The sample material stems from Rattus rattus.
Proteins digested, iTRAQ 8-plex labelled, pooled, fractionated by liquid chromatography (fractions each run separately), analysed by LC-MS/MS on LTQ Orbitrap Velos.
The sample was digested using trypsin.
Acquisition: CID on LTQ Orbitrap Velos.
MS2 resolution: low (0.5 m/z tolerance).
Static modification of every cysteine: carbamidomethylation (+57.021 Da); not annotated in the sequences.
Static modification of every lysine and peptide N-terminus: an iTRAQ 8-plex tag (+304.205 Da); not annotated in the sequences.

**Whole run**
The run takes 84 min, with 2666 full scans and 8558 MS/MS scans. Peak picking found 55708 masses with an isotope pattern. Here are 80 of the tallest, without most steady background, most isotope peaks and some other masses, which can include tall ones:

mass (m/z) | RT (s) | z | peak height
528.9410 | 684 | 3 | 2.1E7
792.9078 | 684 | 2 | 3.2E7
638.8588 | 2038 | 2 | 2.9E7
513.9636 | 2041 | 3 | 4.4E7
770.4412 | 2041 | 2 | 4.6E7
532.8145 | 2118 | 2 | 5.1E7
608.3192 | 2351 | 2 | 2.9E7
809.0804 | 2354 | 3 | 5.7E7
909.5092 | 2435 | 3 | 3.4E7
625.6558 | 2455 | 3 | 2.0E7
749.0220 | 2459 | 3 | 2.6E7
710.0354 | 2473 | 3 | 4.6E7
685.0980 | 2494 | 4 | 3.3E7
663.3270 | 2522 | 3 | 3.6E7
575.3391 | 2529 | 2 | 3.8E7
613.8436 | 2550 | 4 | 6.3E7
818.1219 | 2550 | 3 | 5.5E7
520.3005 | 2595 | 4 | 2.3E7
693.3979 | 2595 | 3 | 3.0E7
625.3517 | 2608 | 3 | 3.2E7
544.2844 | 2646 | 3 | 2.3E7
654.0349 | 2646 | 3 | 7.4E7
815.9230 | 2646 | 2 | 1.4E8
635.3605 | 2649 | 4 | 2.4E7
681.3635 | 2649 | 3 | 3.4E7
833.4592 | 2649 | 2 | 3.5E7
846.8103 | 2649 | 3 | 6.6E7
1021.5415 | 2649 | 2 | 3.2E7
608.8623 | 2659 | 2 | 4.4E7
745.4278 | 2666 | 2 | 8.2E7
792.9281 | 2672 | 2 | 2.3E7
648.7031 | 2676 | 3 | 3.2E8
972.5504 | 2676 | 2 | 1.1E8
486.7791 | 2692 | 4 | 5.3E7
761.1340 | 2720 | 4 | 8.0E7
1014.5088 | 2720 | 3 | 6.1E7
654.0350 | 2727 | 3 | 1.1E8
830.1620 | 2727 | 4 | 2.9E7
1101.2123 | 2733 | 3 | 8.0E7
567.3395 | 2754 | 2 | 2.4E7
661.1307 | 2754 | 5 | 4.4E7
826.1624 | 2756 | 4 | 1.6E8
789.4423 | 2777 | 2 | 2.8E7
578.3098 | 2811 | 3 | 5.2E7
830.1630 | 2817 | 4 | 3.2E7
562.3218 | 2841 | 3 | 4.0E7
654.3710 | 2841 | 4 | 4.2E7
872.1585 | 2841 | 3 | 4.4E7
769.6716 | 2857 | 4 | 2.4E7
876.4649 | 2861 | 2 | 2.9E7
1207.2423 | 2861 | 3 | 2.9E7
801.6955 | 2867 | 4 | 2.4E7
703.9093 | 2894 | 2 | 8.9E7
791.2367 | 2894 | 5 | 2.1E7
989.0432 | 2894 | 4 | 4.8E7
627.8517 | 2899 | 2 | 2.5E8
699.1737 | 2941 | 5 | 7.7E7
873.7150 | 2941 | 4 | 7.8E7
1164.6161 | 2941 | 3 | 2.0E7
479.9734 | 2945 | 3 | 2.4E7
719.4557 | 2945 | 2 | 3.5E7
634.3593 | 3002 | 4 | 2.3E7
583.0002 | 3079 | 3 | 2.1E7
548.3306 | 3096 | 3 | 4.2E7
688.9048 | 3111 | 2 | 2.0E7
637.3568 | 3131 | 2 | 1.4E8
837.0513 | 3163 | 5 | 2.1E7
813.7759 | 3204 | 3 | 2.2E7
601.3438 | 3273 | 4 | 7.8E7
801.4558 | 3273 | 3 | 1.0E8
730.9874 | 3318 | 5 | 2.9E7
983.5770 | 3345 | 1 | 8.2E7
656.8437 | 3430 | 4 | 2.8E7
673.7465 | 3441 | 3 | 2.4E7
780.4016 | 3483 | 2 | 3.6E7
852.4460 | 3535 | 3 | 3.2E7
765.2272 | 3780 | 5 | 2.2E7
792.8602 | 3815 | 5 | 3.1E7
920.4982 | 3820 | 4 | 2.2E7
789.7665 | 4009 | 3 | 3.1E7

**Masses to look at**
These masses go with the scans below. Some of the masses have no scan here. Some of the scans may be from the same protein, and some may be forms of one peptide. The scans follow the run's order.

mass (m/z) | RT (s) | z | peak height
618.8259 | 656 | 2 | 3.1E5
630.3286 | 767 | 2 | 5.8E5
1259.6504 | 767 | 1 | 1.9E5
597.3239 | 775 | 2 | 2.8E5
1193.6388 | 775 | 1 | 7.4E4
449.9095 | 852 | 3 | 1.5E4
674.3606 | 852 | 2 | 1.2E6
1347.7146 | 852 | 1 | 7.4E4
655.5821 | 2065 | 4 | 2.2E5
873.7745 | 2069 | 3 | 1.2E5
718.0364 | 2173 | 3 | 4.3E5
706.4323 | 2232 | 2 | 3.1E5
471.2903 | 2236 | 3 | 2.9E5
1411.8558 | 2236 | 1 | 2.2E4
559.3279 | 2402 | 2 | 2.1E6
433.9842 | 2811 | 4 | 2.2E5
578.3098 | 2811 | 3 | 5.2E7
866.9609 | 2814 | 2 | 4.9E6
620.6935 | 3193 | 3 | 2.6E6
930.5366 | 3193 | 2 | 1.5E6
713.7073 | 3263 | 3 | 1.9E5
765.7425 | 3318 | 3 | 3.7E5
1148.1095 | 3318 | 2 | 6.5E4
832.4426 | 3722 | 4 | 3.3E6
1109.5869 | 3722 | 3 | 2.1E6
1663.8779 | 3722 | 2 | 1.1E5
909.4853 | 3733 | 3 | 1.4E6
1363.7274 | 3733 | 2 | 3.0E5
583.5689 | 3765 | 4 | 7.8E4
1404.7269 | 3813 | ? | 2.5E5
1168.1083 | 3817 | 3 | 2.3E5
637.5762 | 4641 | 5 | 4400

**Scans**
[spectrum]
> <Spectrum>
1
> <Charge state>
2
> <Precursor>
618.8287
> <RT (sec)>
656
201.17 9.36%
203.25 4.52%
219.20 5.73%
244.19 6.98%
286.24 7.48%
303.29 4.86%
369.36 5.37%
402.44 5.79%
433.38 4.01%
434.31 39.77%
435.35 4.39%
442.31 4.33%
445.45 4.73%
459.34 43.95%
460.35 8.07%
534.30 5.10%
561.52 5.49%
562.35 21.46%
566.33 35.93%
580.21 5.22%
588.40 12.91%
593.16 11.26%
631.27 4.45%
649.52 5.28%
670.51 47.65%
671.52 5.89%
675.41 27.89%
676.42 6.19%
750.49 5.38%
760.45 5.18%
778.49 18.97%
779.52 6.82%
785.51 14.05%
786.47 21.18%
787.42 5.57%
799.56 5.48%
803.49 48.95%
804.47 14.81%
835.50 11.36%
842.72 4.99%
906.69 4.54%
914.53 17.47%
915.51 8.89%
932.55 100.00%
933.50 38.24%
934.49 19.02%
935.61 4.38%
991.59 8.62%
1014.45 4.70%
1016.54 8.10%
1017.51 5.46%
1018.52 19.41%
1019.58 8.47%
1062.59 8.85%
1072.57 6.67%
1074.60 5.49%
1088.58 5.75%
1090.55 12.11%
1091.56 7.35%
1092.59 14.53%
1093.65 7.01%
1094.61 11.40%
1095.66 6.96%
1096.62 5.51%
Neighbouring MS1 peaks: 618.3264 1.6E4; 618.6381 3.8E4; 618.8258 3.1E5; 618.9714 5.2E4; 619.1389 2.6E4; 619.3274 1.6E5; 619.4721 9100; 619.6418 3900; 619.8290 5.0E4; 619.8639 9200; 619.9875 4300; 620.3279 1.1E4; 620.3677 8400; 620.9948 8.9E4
Top candidate: EQSEGVGAR
Certainty: 99%
What each peak is: y3-NH3 (286.24), y3 (303.29), b1 (434.31), b1 13C (435.35), y5-NH3 (442.31), y5 (459.34), y5 13C (460.35), a2 (534.30), b2 (562.35), y6 (588.40), b3 (649.52), y7 (675.41), y7 13C (676.42), a4 (750.49), b4-H2O (760.45), b4 (778.49), b4 13C (779.52), y8-H2O (785.51), y8-NH3 (786.47), y8-NH3 13C (787.42), y8 (803.49), y8 13C (804.47), b5 (835.50), b7 (991.59), b8 (1062.59)

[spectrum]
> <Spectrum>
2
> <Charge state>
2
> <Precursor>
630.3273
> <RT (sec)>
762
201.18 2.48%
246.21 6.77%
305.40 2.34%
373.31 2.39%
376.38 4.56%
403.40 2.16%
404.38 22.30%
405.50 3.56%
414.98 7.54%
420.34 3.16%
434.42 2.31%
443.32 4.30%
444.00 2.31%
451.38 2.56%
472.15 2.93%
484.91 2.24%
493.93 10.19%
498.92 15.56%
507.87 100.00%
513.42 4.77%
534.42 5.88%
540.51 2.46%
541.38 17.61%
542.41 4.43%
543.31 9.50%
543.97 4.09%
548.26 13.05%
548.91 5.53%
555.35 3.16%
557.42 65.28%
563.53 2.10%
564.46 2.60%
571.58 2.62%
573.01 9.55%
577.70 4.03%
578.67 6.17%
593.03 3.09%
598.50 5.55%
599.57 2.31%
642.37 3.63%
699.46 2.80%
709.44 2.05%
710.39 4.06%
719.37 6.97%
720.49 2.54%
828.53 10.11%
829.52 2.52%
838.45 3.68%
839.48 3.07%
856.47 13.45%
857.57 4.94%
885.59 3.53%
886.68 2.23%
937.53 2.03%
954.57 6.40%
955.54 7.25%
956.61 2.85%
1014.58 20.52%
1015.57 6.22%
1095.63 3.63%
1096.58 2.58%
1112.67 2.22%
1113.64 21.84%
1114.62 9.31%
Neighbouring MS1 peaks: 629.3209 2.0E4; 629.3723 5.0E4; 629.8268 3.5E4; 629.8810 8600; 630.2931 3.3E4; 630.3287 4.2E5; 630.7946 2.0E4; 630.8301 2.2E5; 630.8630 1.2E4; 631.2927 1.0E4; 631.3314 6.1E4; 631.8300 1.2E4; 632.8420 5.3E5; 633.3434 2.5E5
Top candidate: VHTGEGEVQ
Certainty: 99%
What each peak is: y2 (246.21), a1 (376.38), b1 (404.38), b1 13C (405.50), b7-H2O²⁺ (498.92), b7²⁺ (507.87), a2 (513.42), b2 (541.38), b2 13C (542.41), y5-H2O (543.31), b8²⁺ (557.42), b3 (642.37), b4 (699.46), y7 (719.37), y7 13C (720.49), b5 (828.53), b5 13C (829.52), y8-H2O (838.45), y8 (856.47), b6 (885.59), b6 13C (886.68), b7 (1014.58), b7 13C (1015.57), b8-H2O (1095.63), b8-H2O 13C (1096.58), b8 (1113.64), b8 13C (1114.62)

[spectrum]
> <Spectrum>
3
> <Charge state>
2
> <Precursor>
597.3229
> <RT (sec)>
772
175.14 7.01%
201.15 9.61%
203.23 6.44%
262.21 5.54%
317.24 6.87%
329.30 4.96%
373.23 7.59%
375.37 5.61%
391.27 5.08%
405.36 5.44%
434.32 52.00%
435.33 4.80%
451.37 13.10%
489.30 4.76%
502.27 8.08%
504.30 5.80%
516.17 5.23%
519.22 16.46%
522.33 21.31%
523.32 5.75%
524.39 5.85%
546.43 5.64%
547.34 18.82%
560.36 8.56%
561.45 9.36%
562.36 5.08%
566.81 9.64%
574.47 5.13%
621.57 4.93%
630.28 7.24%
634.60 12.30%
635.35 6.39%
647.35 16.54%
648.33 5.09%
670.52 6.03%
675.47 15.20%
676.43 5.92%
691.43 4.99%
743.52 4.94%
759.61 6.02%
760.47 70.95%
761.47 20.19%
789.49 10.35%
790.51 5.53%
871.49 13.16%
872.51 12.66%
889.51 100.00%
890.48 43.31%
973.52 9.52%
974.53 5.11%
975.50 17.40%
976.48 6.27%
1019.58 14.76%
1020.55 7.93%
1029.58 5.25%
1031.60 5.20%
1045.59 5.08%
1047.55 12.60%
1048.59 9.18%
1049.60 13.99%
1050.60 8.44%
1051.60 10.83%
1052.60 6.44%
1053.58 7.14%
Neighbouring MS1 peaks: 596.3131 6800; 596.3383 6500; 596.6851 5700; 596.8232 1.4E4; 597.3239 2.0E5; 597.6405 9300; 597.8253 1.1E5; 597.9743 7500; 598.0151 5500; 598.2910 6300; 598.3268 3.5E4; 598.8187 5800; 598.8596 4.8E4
Top candidate: ELQNTER
Certainty: 99%
What each peak is: y1 (175.14), y3 (405.36), b1 (434.32), b1 13C (435.33), y4-NH3 (502.27), y4 (519.22), b2 (547.34), y5-NH3 (630.28), y5 (647.35), y5 13C (648.33), b3 (675.47), b3 13C (676.43), y6 (760.47), y6 13C (761.47), b4 (789.49), b4 13C (790.51), b6 (1019.58), b6 13C (1020.55)

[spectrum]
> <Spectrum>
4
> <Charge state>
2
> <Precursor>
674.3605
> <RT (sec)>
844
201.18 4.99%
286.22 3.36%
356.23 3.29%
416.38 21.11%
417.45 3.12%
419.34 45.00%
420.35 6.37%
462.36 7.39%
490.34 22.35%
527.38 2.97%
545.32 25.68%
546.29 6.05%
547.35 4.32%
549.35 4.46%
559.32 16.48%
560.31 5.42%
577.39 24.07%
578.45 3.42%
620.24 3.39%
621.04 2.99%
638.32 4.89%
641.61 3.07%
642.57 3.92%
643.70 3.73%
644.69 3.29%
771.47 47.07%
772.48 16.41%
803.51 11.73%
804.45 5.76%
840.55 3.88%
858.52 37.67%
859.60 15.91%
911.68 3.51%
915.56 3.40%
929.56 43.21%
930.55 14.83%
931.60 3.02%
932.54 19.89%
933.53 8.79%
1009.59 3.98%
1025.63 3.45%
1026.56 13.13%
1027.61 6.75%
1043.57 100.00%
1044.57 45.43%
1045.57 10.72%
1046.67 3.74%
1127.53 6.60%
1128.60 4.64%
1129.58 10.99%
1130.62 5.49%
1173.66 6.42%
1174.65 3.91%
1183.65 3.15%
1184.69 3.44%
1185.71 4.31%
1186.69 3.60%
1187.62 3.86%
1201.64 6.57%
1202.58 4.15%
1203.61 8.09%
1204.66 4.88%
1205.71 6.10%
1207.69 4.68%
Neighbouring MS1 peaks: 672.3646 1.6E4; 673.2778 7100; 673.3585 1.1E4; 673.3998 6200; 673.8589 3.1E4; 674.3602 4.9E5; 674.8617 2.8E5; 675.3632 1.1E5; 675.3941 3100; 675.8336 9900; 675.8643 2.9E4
Top candidate: NASPEEIQR
Certainty: 99%
What each peak is: y2-NH3 (286.22), y3 (416.38), y3 13C (417.45), b1 (419.34), b1 13C (420.35), a2 (462.36), b2 (490.34), y4-H2O (527.38), y4 (545.32), y4 13C (546.29), a3 (549.35), b3-H2O (559.32), b3 (577.39), b3 13C (578.45), y6 (771.47), y6 13C (772.48), b5 (803.51), b5 13C (804.45), y7-H2O (840.55), y7 (858.52), y7 13C (859.60), b6-NH3 (915.56), y8 (929.56), y8 13C (930.55), b6 (932.54), b6 13C (933.53), b8 (1173.66), b8 13C (1174.65)

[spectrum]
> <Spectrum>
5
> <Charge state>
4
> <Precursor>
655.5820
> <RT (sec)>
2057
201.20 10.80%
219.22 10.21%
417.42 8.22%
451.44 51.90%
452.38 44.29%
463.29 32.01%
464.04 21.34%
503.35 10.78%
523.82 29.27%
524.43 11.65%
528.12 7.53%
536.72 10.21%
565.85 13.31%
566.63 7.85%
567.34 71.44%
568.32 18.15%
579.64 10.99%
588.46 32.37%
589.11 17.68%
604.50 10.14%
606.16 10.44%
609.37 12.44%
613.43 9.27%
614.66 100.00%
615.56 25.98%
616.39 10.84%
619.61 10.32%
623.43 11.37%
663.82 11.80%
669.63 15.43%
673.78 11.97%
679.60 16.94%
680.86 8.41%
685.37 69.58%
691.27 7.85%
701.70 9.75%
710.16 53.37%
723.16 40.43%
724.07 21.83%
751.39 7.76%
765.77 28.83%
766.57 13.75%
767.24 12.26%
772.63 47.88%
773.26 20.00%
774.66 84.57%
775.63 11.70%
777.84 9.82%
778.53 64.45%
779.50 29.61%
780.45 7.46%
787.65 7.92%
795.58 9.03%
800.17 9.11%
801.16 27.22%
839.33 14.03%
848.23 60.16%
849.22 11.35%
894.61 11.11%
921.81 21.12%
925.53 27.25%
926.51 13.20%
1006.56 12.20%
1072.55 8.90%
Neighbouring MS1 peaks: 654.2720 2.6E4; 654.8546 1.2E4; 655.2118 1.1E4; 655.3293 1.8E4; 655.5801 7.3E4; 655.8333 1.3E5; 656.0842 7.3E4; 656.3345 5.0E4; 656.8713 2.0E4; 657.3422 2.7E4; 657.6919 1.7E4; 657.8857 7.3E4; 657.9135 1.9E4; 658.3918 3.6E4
Top candidate: M[Oxidation]DPNFM[Oxidation]ENEEKYK
Certainty: 99%
What each peak is: y1 (451.44), b5²⁺ (463.29), b6-H2O²⁺ (528.12), b2 (567.34), b2 13C (568.32), y4²⁺ (588.46), y11³⁺ (685.37), y6²⁺ (710.16), b9²⁺ (723.16), y7²⁺ (774.66), b4 (778.53), b4 13C (779.50), b10²⁺ (787.65), y8²⁺ (848.23), y9²⁺ (921.81), b5 (925.53), b5 13C (926.51), b6 (1072.55)

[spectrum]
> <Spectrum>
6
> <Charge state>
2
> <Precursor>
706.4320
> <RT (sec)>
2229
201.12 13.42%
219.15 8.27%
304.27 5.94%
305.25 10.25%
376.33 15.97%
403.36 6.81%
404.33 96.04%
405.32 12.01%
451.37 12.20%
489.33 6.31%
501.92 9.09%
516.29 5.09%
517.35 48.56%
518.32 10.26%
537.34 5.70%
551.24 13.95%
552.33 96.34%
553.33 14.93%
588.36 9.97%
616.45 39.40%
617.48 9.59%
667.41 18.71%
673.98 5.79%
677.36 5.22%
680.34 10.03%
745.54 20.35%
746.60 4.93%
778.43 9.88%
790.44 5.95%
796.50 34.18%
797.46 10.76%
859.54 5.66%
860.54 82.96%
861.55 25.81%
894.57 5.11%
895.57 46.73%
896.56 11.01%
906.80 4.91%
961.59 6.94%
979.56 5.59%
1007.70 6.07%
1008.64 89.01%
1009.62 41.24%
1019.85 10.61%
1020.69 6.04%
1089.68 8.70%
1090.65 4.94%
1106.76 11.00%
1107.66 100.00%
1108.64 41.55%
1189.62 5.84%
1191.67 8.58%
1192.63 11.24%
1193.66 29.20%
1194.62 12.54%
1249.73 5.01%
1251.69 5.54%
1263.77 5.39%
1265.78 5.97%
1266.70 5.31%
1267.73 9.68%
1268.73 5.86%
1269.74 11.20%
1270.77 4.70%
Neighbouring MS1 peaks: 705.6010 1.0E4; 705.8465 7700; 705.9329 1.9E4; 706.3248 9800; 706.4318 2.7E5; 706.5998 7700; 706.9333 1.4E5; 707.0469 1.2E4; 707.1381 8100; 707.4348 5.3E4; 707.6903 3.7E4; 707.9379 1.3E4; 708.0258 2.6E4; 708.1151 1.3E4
Top candidate: VLVEDTK
Certainty: 99%
What each peak is: a1 (376.33), b1 (404.33), b1 13C (405.32), y1 (451.37), a2 (489.33), b2 (517.35), b2 13C (518.32), y2 (552.33), y2 13C (553.33), a3 (588.36), b3 (616.45), b3 13C (617.48), y3 (667.41), b4 (745.54), b4 13C (746.60), y4-H2O (778.43), y4 (796.50), y4 13C (797.46), b5 (860.54), b5 13C (861.55), y5 (895.57), y5 13C (896.56), b6 (961.59), y6 (1008.64), y6 13C (1009.62)

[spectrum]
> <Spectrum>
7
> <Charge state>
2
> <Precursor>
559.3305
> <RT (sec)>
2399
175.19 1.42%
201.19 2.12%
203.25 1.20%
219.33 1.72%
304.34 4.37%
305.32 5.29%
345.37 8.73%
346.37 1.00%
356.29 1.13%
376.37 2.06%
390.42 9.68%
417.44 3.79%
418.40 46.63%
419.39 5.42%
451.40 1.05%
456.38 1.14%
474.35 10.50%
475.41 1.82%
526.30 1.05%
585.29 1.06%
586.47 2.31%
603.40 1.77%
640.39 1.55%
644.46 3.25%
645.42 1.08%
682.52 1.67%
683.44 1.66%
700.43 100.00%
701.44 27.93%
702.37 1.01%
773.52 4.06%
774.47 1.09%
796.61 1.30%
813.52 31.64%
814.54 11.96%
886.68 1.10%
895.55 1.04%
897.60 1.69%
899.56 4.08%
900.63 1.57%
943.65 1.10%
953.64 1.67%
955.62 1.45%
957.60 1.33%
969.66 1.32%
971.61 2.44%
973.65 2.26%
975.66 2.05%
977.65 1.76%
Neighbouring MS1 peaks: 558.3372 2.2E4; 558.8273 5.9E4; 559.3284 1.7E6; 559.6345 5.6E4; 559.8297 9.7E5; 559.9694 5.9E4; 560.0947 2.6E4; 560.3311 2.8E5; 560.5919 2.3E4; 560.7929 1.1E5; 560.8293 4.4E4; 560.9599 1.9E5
Top candidate: LPEELGR
Certainty: 80%
Alternative assignments: IPEELGR - 5%; LPEEIGR - 5%
What each peak is (top candidate): y3 (345.37), a1 (390.42), b1 (418.40), b1 13C (419.39), y4 (474.35), y4 13C (475.41), y5-NH3 (586.47), b3 (644.46), b3 13C (645.42), y6 (700.43), y6 13C (701.44), b4 (773.52), b4 13C (774.47)

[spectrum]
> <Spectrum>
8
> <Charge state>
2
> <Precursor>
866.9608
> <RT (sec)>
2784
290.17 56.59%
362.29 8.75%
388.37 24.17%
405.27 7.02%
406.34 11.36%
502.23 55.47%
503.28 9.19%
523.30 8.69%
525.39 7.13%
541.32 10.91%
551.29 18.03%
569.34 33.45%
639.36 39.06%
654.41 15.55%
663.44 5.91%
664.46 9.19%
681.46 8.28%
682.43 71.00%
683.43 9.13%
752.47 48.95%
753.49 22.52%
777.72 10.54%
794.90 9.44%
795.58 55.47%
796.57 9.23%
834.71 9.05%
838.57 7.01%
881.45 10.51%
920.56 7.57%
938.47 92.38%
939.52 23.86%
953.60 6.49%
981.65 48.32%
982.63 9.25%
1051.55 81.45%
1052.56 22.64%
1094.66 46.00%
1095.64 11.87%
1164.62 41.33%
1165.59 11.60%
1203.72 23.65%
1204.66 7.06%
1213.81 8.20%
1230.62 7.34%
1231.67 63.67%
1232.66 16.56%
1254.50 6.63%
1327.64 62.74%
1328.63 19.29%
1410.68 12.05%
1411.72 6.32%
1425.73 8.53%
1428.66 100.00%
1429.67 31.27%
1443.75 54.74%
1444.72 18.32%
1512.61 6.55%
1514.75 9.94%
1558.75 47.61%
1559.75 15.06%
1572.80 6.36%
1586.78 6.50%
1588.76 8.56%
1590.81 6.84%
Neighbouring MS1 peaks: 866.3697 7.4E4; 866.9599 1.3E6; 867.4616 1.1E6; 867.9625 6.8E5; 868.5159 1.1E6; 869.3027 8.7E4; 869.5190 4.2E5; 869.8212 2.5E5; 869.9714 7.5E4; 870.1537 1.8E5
Top candidate: TYIIGELHPDDR
Certainty: 99%
What each peak is: y2 (290.17), y3 (405.27), b1 (406.34), y4 (502.23), y4 13C (503.28), a2 (541.32), b2-H2O (551.29), b2 (569.34), y5 (639.36), a3 (654.41), b3-H2O (664.46), b3 (682.43), b3 13C (683.43), y6 (752.47), y6 13C (753.49), b4 (795.58), b4 13C (796.57), y7 (881.45), y8-H2O (920.56), y8 (938.47), y8 13C (939.52), a6 (953.60), b6 (981.65), b6 13C (982.63), y9 (1051.55), y9 13C (1052.56), b7 (1094.66), b7 13C (1095.64), y10 (1164.62), y10 13C (1165.59), a8 (1203.72), b8-H2O (1213.81), b8 (1231.67), b8 13C (1232.66), y11 (1327.64), y11 13C (1328.63), b10-H2O (1425.73), b10 (1443.75), b10 13C (1444.72), b11 (1558.75), b11 13C (1559.75)

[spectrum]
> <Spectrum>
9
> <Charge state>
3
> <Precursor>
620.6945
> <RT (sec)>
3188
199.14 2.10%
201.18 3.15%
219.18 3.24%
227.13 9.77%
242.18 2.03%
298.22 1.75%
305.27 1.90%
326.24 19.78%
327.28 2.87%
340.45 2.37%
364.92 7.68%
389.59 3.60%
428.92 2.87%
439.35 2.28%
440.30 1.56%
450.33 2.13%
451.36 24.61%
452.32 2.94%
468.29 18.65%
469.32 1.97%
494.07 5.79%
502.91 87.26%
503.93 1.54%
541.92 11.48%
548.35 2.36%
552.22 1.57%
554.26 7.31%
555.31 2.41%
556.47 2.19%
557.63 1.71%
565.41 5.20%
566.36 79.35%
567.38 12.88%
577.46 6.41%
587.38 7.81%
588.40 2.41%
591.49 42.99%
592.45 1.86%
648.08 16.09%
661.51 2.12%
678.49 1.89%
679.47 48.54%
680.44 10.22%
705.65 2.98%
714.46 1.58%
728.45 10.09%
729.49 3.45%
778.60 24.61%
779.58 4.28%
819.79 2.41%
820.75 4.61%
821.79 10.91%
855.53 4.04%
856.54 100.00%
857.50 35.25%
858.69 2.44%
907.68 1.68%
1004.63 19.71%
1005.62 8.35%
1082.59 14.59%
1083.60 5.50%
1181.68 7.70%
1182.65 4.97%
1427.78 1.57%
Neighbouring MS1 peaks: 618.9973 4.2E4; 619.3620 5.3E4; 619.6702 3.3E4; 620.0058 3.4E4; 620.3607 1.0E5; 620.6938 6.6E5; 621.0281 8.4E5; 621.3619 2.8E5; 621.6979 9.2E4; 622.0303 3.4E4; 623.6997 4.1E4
Top candidate: YFLQPEVLDK
Certainty: 99%
What each peak is: y3²⁺ (340.45), y1 (451.36), y1 13C (452.32), b1 (468.29), b1 13C (469.32), y6²⁺ (502.91), b6²⁺ (541.92), y2-H2O (548.35), y2 (566.36), y2 13C (567.38), a2 (587.38), b7²⁺ (591.49), b8²⁺ (648.08), y3-H2O (661.51), y3 (679.47), y3 13C (680.44), b9²⁺ (705.65), b3 (728.45), b3 13C (729.49), y4 (778.60), y4 13C (779.58), b4 (856.54), b4 13C (857.50), y6 (1004.63), y6 13C (1005.62), b6 (1082.59), b6 13C (1083.60), b7 (1181.68), b7 13C (1182.65)

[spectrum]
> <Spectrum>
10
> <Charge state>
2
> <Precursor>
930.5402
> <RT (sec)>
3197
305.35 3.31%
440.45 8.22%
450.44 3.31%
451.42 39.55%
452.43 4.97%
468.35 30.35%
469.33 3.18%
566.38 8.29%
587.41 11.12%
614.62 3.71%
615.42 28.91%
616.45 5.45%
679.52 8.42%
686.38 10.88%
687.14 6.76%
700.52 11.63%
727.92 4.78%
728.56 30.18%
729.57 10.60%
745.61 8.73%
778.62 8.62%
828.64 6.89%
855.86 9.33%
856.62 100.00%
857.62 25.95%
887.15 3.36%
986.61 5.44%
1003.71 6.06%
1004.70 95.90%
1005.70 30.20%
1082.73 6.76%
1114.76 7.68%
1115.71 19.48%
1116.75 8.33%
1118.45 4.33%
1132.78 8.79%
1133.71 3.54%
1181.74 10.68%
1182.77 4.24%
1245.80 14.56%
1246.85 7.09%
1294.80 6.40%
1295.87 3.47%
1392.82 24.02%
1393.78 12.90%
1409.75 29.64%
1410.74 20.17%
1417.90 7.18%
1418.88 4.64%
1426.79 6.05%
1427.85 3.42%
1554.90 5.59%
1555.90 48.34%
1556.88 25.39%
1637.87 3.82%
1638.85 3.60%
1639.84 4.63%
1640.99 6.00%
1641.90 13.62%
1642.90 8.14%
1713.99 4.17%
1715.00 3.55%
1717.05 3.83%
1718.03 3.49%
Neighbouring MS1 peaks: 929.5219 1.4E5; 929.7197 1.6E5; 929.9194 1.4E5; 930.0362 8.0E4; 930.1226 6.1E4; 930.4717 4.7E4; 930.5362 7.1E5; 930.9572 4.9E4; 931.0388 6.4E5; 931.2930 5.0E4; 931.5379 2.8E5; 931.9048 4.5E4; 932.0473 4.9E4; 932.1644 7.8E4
Same neutral mass as scan 9, in a different charge state and at about the same time. Shared peaks include that scan's b4, b6, b7, y1, y2, y3, y4 and y6.
Top candidate: YFLQPEVLDK
Certainty: 99%
What each peak is: a1 (440.45), y1 (451.42), y1 13C (452.43), b1 (468.35), b1 13C (469.33), y2 (566.38), a2 (587.41), y8-H2O²⁺ (614.62), b2 (615.42), b2 13C (616.45), y3 (679.52), a3 (700.52), b3 (728.56), b3 13C (729.57), y4 (778.62), a4 (828.64), b4 (856.62), b4 13C (857.62), y6-H2O (986.61), y6 (1004.70), y6 13C (1005.70), b6 (1082.73), y7-H2O (1114.76), y7-NH3 (1115.71), y7-NH3 13C (1116.75), y7 (1132.78), y7 13C (1133.71), b7 (1181.74), b7 13C (1182.77), y8 (1245.80), y8 13C (1246.85), b8 (1294.80), b8 13C (1295.87), y9 or b9-NH3 (1392.82), b9 (1409.75), b9 13C (1410.74)

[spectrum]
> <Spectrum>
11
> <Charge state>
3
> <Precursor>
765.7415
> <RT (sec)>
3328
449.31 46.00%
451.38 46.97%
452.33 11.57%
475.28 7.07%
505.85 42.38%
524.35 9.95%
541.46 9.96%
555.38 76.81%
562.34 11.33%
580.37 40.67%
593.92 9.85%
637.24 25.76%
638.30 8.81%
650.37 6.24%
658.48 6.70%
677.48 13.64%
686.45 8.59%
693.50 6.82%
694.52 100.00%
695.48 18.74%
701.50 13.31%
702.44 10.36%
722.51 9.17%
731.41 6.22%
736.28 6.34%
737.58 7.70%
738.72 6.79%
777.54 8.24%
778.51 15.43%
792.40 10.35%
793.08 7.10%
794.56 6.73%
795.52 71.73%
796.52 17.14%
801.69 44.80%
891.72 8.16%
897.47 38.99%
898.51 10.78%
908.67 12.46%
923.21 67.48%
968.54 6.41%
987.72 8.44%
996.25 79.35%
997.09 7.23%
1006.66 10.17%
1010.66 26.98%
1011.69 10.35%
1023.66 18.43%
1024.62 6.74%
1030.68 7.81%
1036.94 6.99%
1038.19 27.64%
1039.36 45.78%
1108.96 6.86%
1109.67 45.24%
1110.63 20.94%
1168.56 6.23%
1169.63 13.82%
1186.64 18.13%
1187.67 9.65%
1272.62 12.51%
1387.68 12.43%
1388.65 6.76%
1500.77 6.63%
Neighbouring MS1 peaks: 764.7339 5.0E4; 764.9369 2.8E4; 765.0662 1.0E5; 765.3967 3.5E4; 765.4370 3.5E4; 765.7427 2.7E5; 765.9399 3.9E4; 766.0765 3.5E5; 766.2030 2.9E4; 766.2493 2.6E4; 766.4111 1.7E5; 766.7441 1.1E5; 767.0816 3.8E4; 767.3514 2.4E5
Top candidate: GAM[Oxidation]GIM[Oxidation]LVYDITNEK
Certainty: 99%
What each peak is: b6²⁺ (449.31), y1 (451.38), y1 13C (452.33), b7²⁺ (505.85), b8²⁺ (555.38), b3-H2O or y2-H2O (562.34), y2 or b3 (580.37), y7²⁺ (593.92), b9²⁺ or b4 (637.24), y3-NH3 (677.48), y3 or b10²⁺ (694.52), a5 (722.51), y4-H2O (777.54), y4-NH3 (778.51), b12-H2O²⁺ (792.40), y4 (795.52), y4 13C (796.52), b12²⁺ (801.69), b6 (897.47), b6 13C (898.51), y5 (908.67), b14²⁺ (923.21), y6-NH3 (1006.66), b7 (1010.66), b7 13C (1011.69), y6 (1023.66), y6 13C (1024.62), b8 (1109.67), b8 13C (1110.63), y7-NH3 (1169.63), y7 (1186.64), y7 13C (1187.67), b9 (1272.62), b10 (1387.68), b10 13C (1388.65), b11 (1500.77)

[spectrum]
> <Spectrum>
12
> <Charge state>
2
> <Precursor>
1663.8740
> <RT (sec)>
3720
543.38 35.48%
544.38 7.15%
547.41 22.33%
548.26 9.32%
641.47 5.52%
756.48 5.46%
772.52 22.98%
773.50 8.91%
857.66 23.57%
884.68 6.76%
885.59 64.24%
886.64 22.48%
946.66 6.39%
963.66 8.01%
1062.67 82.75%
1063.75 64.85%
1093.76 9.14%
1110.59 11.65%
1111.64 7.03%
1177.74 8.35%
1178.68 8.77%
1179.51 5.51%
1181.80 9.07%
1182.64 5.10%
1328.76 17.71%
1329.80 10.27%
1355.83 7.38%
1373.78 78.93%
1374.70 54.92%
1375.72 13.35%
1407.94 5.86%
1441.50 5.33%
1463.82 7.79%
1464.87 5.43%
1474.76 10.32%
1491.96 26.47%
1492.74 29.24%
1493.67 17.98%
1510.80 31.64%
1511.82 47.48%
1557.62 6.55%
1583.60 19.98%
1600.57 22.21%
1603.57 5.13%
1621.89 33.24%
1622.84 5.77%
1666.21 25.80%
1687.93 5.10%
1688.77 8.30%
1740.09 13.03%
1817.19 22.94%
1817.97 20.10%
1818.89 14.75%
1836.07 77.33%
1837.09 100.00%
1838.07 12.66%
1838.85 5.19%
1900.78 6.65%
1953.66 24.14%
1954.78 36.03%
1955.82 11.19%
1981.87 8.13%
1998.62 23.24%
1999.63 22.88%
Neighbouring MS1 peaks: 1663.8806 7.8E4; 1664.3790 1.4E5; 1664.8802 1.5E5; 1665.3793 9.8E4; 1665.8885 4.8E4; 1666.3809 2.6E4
Top candidate: QNPQLPQAFYPVEHPVDVTFGDILAAR
Certainty: 99%
What each peak is: y5 (543.38), y5 13C (544.38), b2 (547.41), b2 13C (548.26), y6-NH3 (641.47), b4 (772.52), b4 13C (773.50), a5 (857.66), b5 (885.59), b5 13C (886.64), y9-NH3 (946.66), y9 (963.66), y10 (1062.67), y10 13C (1063.75), b7-NH3 (1093.76), b7 (1110.59), b7 13C (1111.64), y11 (1177.74), b8 (1181.80), b8 13C (1182.64), b9 (1328.76), b9 13C (1329.80), y13-H2O (1355.83), y13 (1373.78), y13 13C (1374.70), a10 (1463.82), b10-NH3 (1474.76), b10 (1491.96), y14 (1510.80), b12 (1687.93), y17 (1836.07), y17 13C (1837.09)

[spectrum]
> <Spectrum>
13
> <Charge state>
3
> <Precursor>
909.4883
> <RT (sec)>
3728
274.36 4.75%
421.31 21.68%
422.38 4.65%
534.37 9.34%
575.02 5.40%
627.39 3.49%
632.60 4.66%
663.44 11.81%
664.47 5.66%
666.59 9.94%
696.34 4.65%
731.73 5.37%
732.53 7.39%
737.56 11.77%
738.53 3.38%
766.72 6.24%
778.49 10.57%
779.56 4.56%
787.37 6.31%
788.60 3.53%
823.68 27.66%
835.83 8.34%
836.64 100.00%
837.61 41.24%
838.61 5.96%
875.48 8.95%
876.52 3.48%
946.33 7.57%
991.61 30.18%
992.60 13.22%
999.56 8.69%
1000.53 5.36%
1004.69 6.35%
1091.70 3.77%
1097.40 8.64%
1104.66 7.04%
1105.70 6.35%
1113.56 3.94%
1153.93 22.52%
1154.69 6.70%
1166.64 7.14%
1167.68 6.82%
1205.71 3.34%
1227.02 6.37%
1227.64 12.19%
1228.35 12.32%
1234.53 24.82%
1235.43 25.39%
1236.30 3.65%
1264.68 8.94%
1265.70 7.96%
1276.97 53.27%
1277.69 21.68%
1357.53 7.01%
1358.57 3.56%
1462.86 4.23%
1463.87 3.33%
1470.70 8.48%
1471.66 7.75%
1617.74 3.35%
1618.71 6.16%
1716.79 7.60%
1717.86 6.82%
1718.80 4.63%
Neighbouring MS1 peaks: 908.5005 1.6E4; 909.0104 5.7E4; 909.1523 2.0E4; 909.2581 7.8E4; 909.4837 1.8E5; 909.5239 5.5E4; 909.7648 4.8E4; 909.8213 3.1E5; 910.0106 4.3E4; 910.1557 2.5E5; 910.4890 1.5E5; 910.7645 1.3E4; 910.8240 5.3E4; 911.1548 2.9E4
Top candidate: TFIAVPASNSGLCIVNDELFVR
Certainty: 99%
What each peak is: y2 (274.36), y3 (421.31), y3 13C (422.38), y4 (534.37), y5 (663.44), y5 13C (664.47), b11-H2O²⁺ or b3 (666.59), b4 (737.56), b4 13C (738.53), y6 (778.49), y6 13C (779.56), b5 (836.64), b5 13C (837.61), y7-NH3 (875.48), y7-NH3 13C (876.52), y17²⁺ (946.33), y8 (991.61), y8 13C (992.60), b7 (1004.69), b8 (1091.70), b18²⁺ (1097.40), y9 (1104.66), b19²⁺ (1153.93), b9 (1205.71), b20²⁺ (1227.64), y10 (1264.68), y10 13C (1265.70), b21²⁺ (1276.97), b12 (1462.86), b12 13C (1463.87)

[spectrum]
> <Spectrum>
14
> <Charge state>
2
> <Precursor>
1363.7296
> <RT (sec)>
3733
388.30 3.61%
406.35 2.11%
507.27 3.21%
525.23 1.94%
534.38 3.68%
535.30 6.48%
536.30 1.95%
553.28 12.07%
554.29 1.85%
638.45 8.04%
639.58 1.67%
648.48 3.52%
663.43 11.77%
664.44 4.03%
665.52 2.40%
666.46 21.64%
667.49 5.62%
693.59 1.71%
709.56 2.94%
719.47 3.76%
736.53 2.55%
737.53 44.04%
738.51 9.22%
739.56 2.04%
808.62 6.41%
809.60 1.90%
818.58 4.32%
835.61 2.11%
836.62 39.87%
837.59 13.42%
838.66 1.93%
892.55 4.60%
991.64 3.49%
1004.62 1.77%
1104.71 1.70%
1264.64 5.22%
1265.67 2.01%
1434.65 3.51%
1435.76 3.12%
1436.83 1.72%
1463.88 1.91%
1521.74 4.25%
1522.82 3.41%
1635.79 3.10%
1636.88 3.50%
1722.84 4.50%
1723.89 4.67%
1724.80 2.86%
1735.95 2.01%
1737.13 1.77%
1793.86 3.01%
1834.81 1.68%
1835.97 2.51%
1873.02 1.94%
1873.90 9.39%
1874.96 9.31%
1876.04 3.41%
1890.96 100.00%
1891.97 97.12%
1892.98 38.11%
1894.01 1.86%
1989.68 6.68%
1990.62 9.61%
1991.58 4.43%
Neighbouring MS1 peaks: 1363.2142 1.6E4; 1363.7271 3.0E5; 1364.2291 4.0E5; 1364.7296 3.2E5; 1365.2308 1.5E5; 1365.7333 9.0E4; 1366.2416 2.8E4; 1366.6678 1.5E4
The same neutral mass as scan 13, in a different charge state and at about the same time. Recurring here: scan 13's b4, b5, b7, y4, y5, y8 and y9.
Top candidate: TFIAVPASNSGLCIVNDELFVR
Certainty: 99%
What each peak is: b1 (406.35), y4 (534.38), b2-H2O (535.30), b2-H2O 13C (536.30), b2 (553.28), b2 13C (554.29), a3 (638.45), b3-H2O (648.48), y5 (663.43), y5 13C (664.44), b3 (666.46), b3 13C (667.49), a4 (709.56), b4-H2O (719.47), b4 (737.53), b4 13C (738.51), a5 (808.62), b5 (836.62), b5 13C (837.59), y7 (892.55), y8 (991.64), b7 (1004.62), y9 (1104.71), y12 (1434.65), y12 13C (1435.76), y13 (1521.74), y13 13C (1522.82), y14 (1635.79), y14 13C (1636.88), y15 (1722.84), y15 13C (1723.89), b14 (1735.95), b14 13C (1737.13), y16 (1793.86), y17-H2O (1873.02), y17-NH3 (1873.90), y17-NH3 13C (1874.96), y17 (1890.96), y17 13C (1891.97)

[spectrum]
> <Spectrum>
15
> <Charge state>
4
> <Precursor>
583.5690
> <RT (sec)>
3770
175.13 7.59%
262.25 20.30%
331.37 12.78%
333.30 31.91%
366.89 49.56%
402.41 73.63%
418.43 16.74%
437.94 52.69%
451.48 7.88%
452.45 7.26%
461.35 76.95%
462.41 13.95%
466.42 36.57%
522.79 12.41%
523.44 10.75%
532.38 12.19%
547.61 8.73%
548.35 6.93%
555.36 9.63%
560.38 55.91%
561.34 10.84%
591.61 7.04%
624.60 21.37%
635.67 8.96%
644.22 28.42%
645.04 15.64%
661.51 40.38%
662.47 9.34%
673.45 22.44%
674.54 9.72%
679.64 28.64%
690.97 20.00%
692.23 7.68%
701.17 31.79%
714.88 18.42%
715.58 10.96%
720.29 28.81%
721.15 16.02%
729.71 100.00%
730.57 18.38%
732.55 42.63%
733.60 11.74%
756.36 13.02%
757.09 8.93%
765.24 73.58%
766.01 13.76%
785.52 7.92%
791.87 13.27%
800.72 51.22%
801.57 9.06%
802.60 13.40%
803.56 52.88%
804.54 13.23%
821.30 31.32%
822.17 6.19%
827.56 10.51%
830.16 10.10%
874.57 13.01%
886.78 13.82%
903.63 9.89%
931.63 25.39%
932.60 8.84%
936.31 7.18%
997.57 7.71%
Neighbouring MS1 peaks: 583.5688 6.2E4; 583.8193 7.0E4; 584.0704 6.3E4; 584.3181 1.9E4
Top candidate: LNEAAAGLNQAATELVQASR
Certainty: 99%
What each peak is: y1 (175.13), y2 (262.25), y3 (333.30), b1 (418.43), b6²⁺ (437.94), y4 (461.35), y4 13C (462.41), y10²⁺ (523.44), b2 (532.38), y5 (560.38), y5 13C (561.34), b10²⁺ or y12²⁺ (644.22), b3 (661.51), b3 13C (662.47), y6 (673.45), y6 13C (674.54), b11²⁺ (679.64), y13²⁺ (701.17), y14²⁺ (729.71), b4 (732.55), b4 13C (733.60), y15²⁺ (765.24), y16²⁺ (800.72), y7 (802.60), b5 (803.56), b5 13C (804.54), b14-H2O²⁺ (821.30), b14²⁺ (830.16), b6 (874.57), b15²⁺ (886.78), y8 (903.63), b7 (931.63), b7 13C (932.60), b16²⁺ (936.31)

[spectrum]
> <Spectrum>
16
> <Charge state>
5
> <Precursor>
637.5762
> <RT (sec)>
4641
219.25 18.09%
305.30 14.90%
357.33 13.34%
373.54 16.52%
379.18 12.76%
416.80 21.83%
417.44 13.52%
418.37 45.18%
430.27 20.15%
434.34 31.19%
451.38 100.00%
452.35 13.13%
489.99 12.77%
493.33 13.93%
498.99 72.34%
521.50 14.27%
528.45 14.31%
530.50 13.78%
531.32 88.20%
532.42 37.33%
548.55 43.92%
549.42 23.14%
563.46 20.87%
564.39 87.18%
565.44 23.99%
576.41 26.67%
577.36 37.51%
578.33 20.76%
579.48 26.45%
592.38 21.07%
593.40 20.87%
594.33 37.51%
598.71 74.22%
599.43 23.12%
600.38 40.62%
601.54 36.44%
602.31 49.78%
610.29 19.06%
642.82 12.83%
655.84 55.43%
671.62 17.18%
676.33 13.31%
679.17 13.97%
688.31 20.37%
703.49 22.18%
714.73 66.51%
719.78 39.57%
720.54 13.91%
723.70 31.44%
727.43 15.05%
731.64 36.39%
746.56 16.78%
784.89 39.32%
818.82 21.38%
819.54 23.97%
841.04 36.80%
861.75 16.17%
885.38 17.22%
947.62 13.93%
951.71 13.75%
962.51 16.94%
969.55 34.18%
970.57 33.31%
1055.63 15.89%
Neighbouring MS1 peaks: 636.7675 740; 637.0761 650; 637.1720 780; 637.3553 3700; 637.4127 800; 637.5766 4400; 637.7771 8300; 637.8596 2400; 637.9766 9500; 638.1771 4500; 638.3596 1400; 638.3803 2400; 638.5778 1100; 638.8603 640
Top candidate: LISLTDENALAGNEELTVKIK
Certainty: 99%
What each peak is: b1 (418.37), y1 (451.38), y1 13C (452.35), y3²⁺ (498.99), b2 (531.32), b2 13C (532.42), y4²⁺ (548.55), y2 (564.39), y2 13C (565.44), b10-H2O²⁺ (679.17), b10²⁺ (688.31), a4 or y14³⁺ (703.49), b11-H2O²⁺ (714.73), b11²⁺ (723.70), b4 (731.64), y16³⁺ or y8²⁺ (784.89), y17³⁺ (818.82), y19³⁺ (885.38), b6 (947.62), y12²⁺ (962.51)

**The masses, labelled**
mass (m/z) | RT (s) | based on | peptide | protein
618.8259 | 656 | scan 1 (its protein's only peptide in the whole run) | EQSEGVGAR | Pir (rests on one peptide)
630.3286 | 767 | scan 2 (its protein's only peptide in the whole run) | VHTGEGEVQ | Zscan21 (rests on one peptide)
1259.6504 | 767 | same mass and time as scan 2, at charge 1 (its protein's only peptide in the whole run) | VHTGEGEVQ | Zscan21 (rests on one peptide)
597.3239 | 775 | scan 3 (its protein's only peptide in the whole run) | ELQNTER | Upf2 (rests on one peptide)
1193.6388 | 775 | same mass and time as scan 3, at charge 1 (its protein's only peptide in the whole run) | ELQNTER | Upf2 (rests on one peptide)
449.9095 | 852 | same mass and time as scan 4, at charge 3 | NASPEEIQR | Nxf1
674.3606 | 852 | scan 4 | NASPEEIQR | Nxf1
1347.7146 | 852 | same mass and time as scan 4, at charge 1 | NASPEEIQR | Nxf1
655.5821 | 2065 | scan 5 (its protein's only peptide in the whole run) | M[Oxidation]DPNFM[Oxidation]ENEEKYK | Pre-mRNA-splicing factor CWC22 homolog (A0ABK0LKE9) (rests on one peptide)
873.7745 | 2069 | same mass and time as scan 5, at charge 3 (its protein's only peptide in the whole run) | M[Oxidation]DPNFM[Oxidation]ENEEKYK | Pre-mRNA-splicing factor CWC22 homolog (A0ABK0LKE9) (rests on one peptide)
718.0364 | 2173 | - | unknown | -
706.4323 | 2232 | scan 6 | VLVEDTK | Tln1
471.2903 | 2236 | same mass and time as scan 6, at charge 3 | VLVEDTK | Tln1
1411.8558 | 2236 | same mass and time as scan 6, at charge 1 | VLVEDTK | Tln1
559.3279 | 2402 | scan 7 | LPEELGR (I or L uncertain) | Sptbn1
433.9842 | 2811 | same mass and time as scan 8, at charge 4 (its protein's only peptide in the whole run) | TYIIGELHPDDR | Cyb5a (rests on one peptide)
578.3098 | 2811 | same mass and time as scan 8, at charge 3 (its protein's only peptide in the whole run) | TYIIGELHPDDR | Cyb5a (rests on one peptide)
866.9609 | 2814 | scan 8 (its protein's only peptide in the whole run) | TYIIGELHPDDR | Cyb5a (rests on one peptide)
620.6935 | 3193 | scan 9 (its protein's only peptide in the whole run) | YFLQPEVLDK | Nceh1 (rests on one peptide)
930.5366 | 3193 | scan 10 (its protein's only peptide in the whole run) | YFLQPEVLDK | Nceh1 (rests on one peptide)
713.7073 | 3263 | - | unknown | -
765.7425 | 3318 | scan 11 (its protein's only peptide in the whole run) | GAM[Oxidation]GIM[Oxidation]LVYDITNEK | Rab8a (or a close relative) (rests on one peptide)
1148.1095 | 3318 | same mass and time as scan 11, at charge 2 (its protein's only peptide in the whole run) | GAM[Oxidation]GIM[Oxidation]LVYDITNEK | Rab8a (or a close relative) (rests on one peptide)
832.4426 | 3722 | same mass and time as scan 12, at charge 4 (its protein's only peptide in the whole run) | QNPQLPQAFYPVEHPVDVTFGDILAAR | Pam (rests on one peptide)
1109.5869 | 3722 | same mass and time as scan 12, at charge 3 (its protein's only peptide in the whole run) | QNPQLPQAFYPVEHPVDVTFGDILAAR | Pam (rests on one peptide)
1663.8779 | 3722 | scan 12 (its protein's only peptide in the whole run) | QNPQLPQAFYPVEHPVDVTFGDILAAR | Pam (rests on one peptide)
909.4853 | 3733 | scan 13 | TFIAVPASNSGLCIVNDELFVR | Nxf1
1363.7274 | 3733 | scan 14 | TFIAVPASNSGLCIVNDELFVR | Nxf1
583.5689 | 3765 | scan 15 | LNEAAAGLNQAATELVQASR | Tln1
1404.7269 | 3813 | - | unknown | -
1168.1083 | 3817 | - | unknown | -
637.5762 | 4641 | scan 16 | LISLTDENALAGNEELTVKIK | Hsp90b1

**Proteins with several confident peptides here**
- Scans 4, 13 and 14: 2 peptides of Nuclear RNA export factor 1 (Nxf1, O88984, Rattus norvegicus). These scans cover residues 515-545 of its 618 residues.
- Scans 6 and 15: 2 peptides of Talin 1 (Tln1, A0A8I6ABG6, Rattus norvegicus). These scans cover residues 1259-1278 and 2042-2048 of its 2558 residues.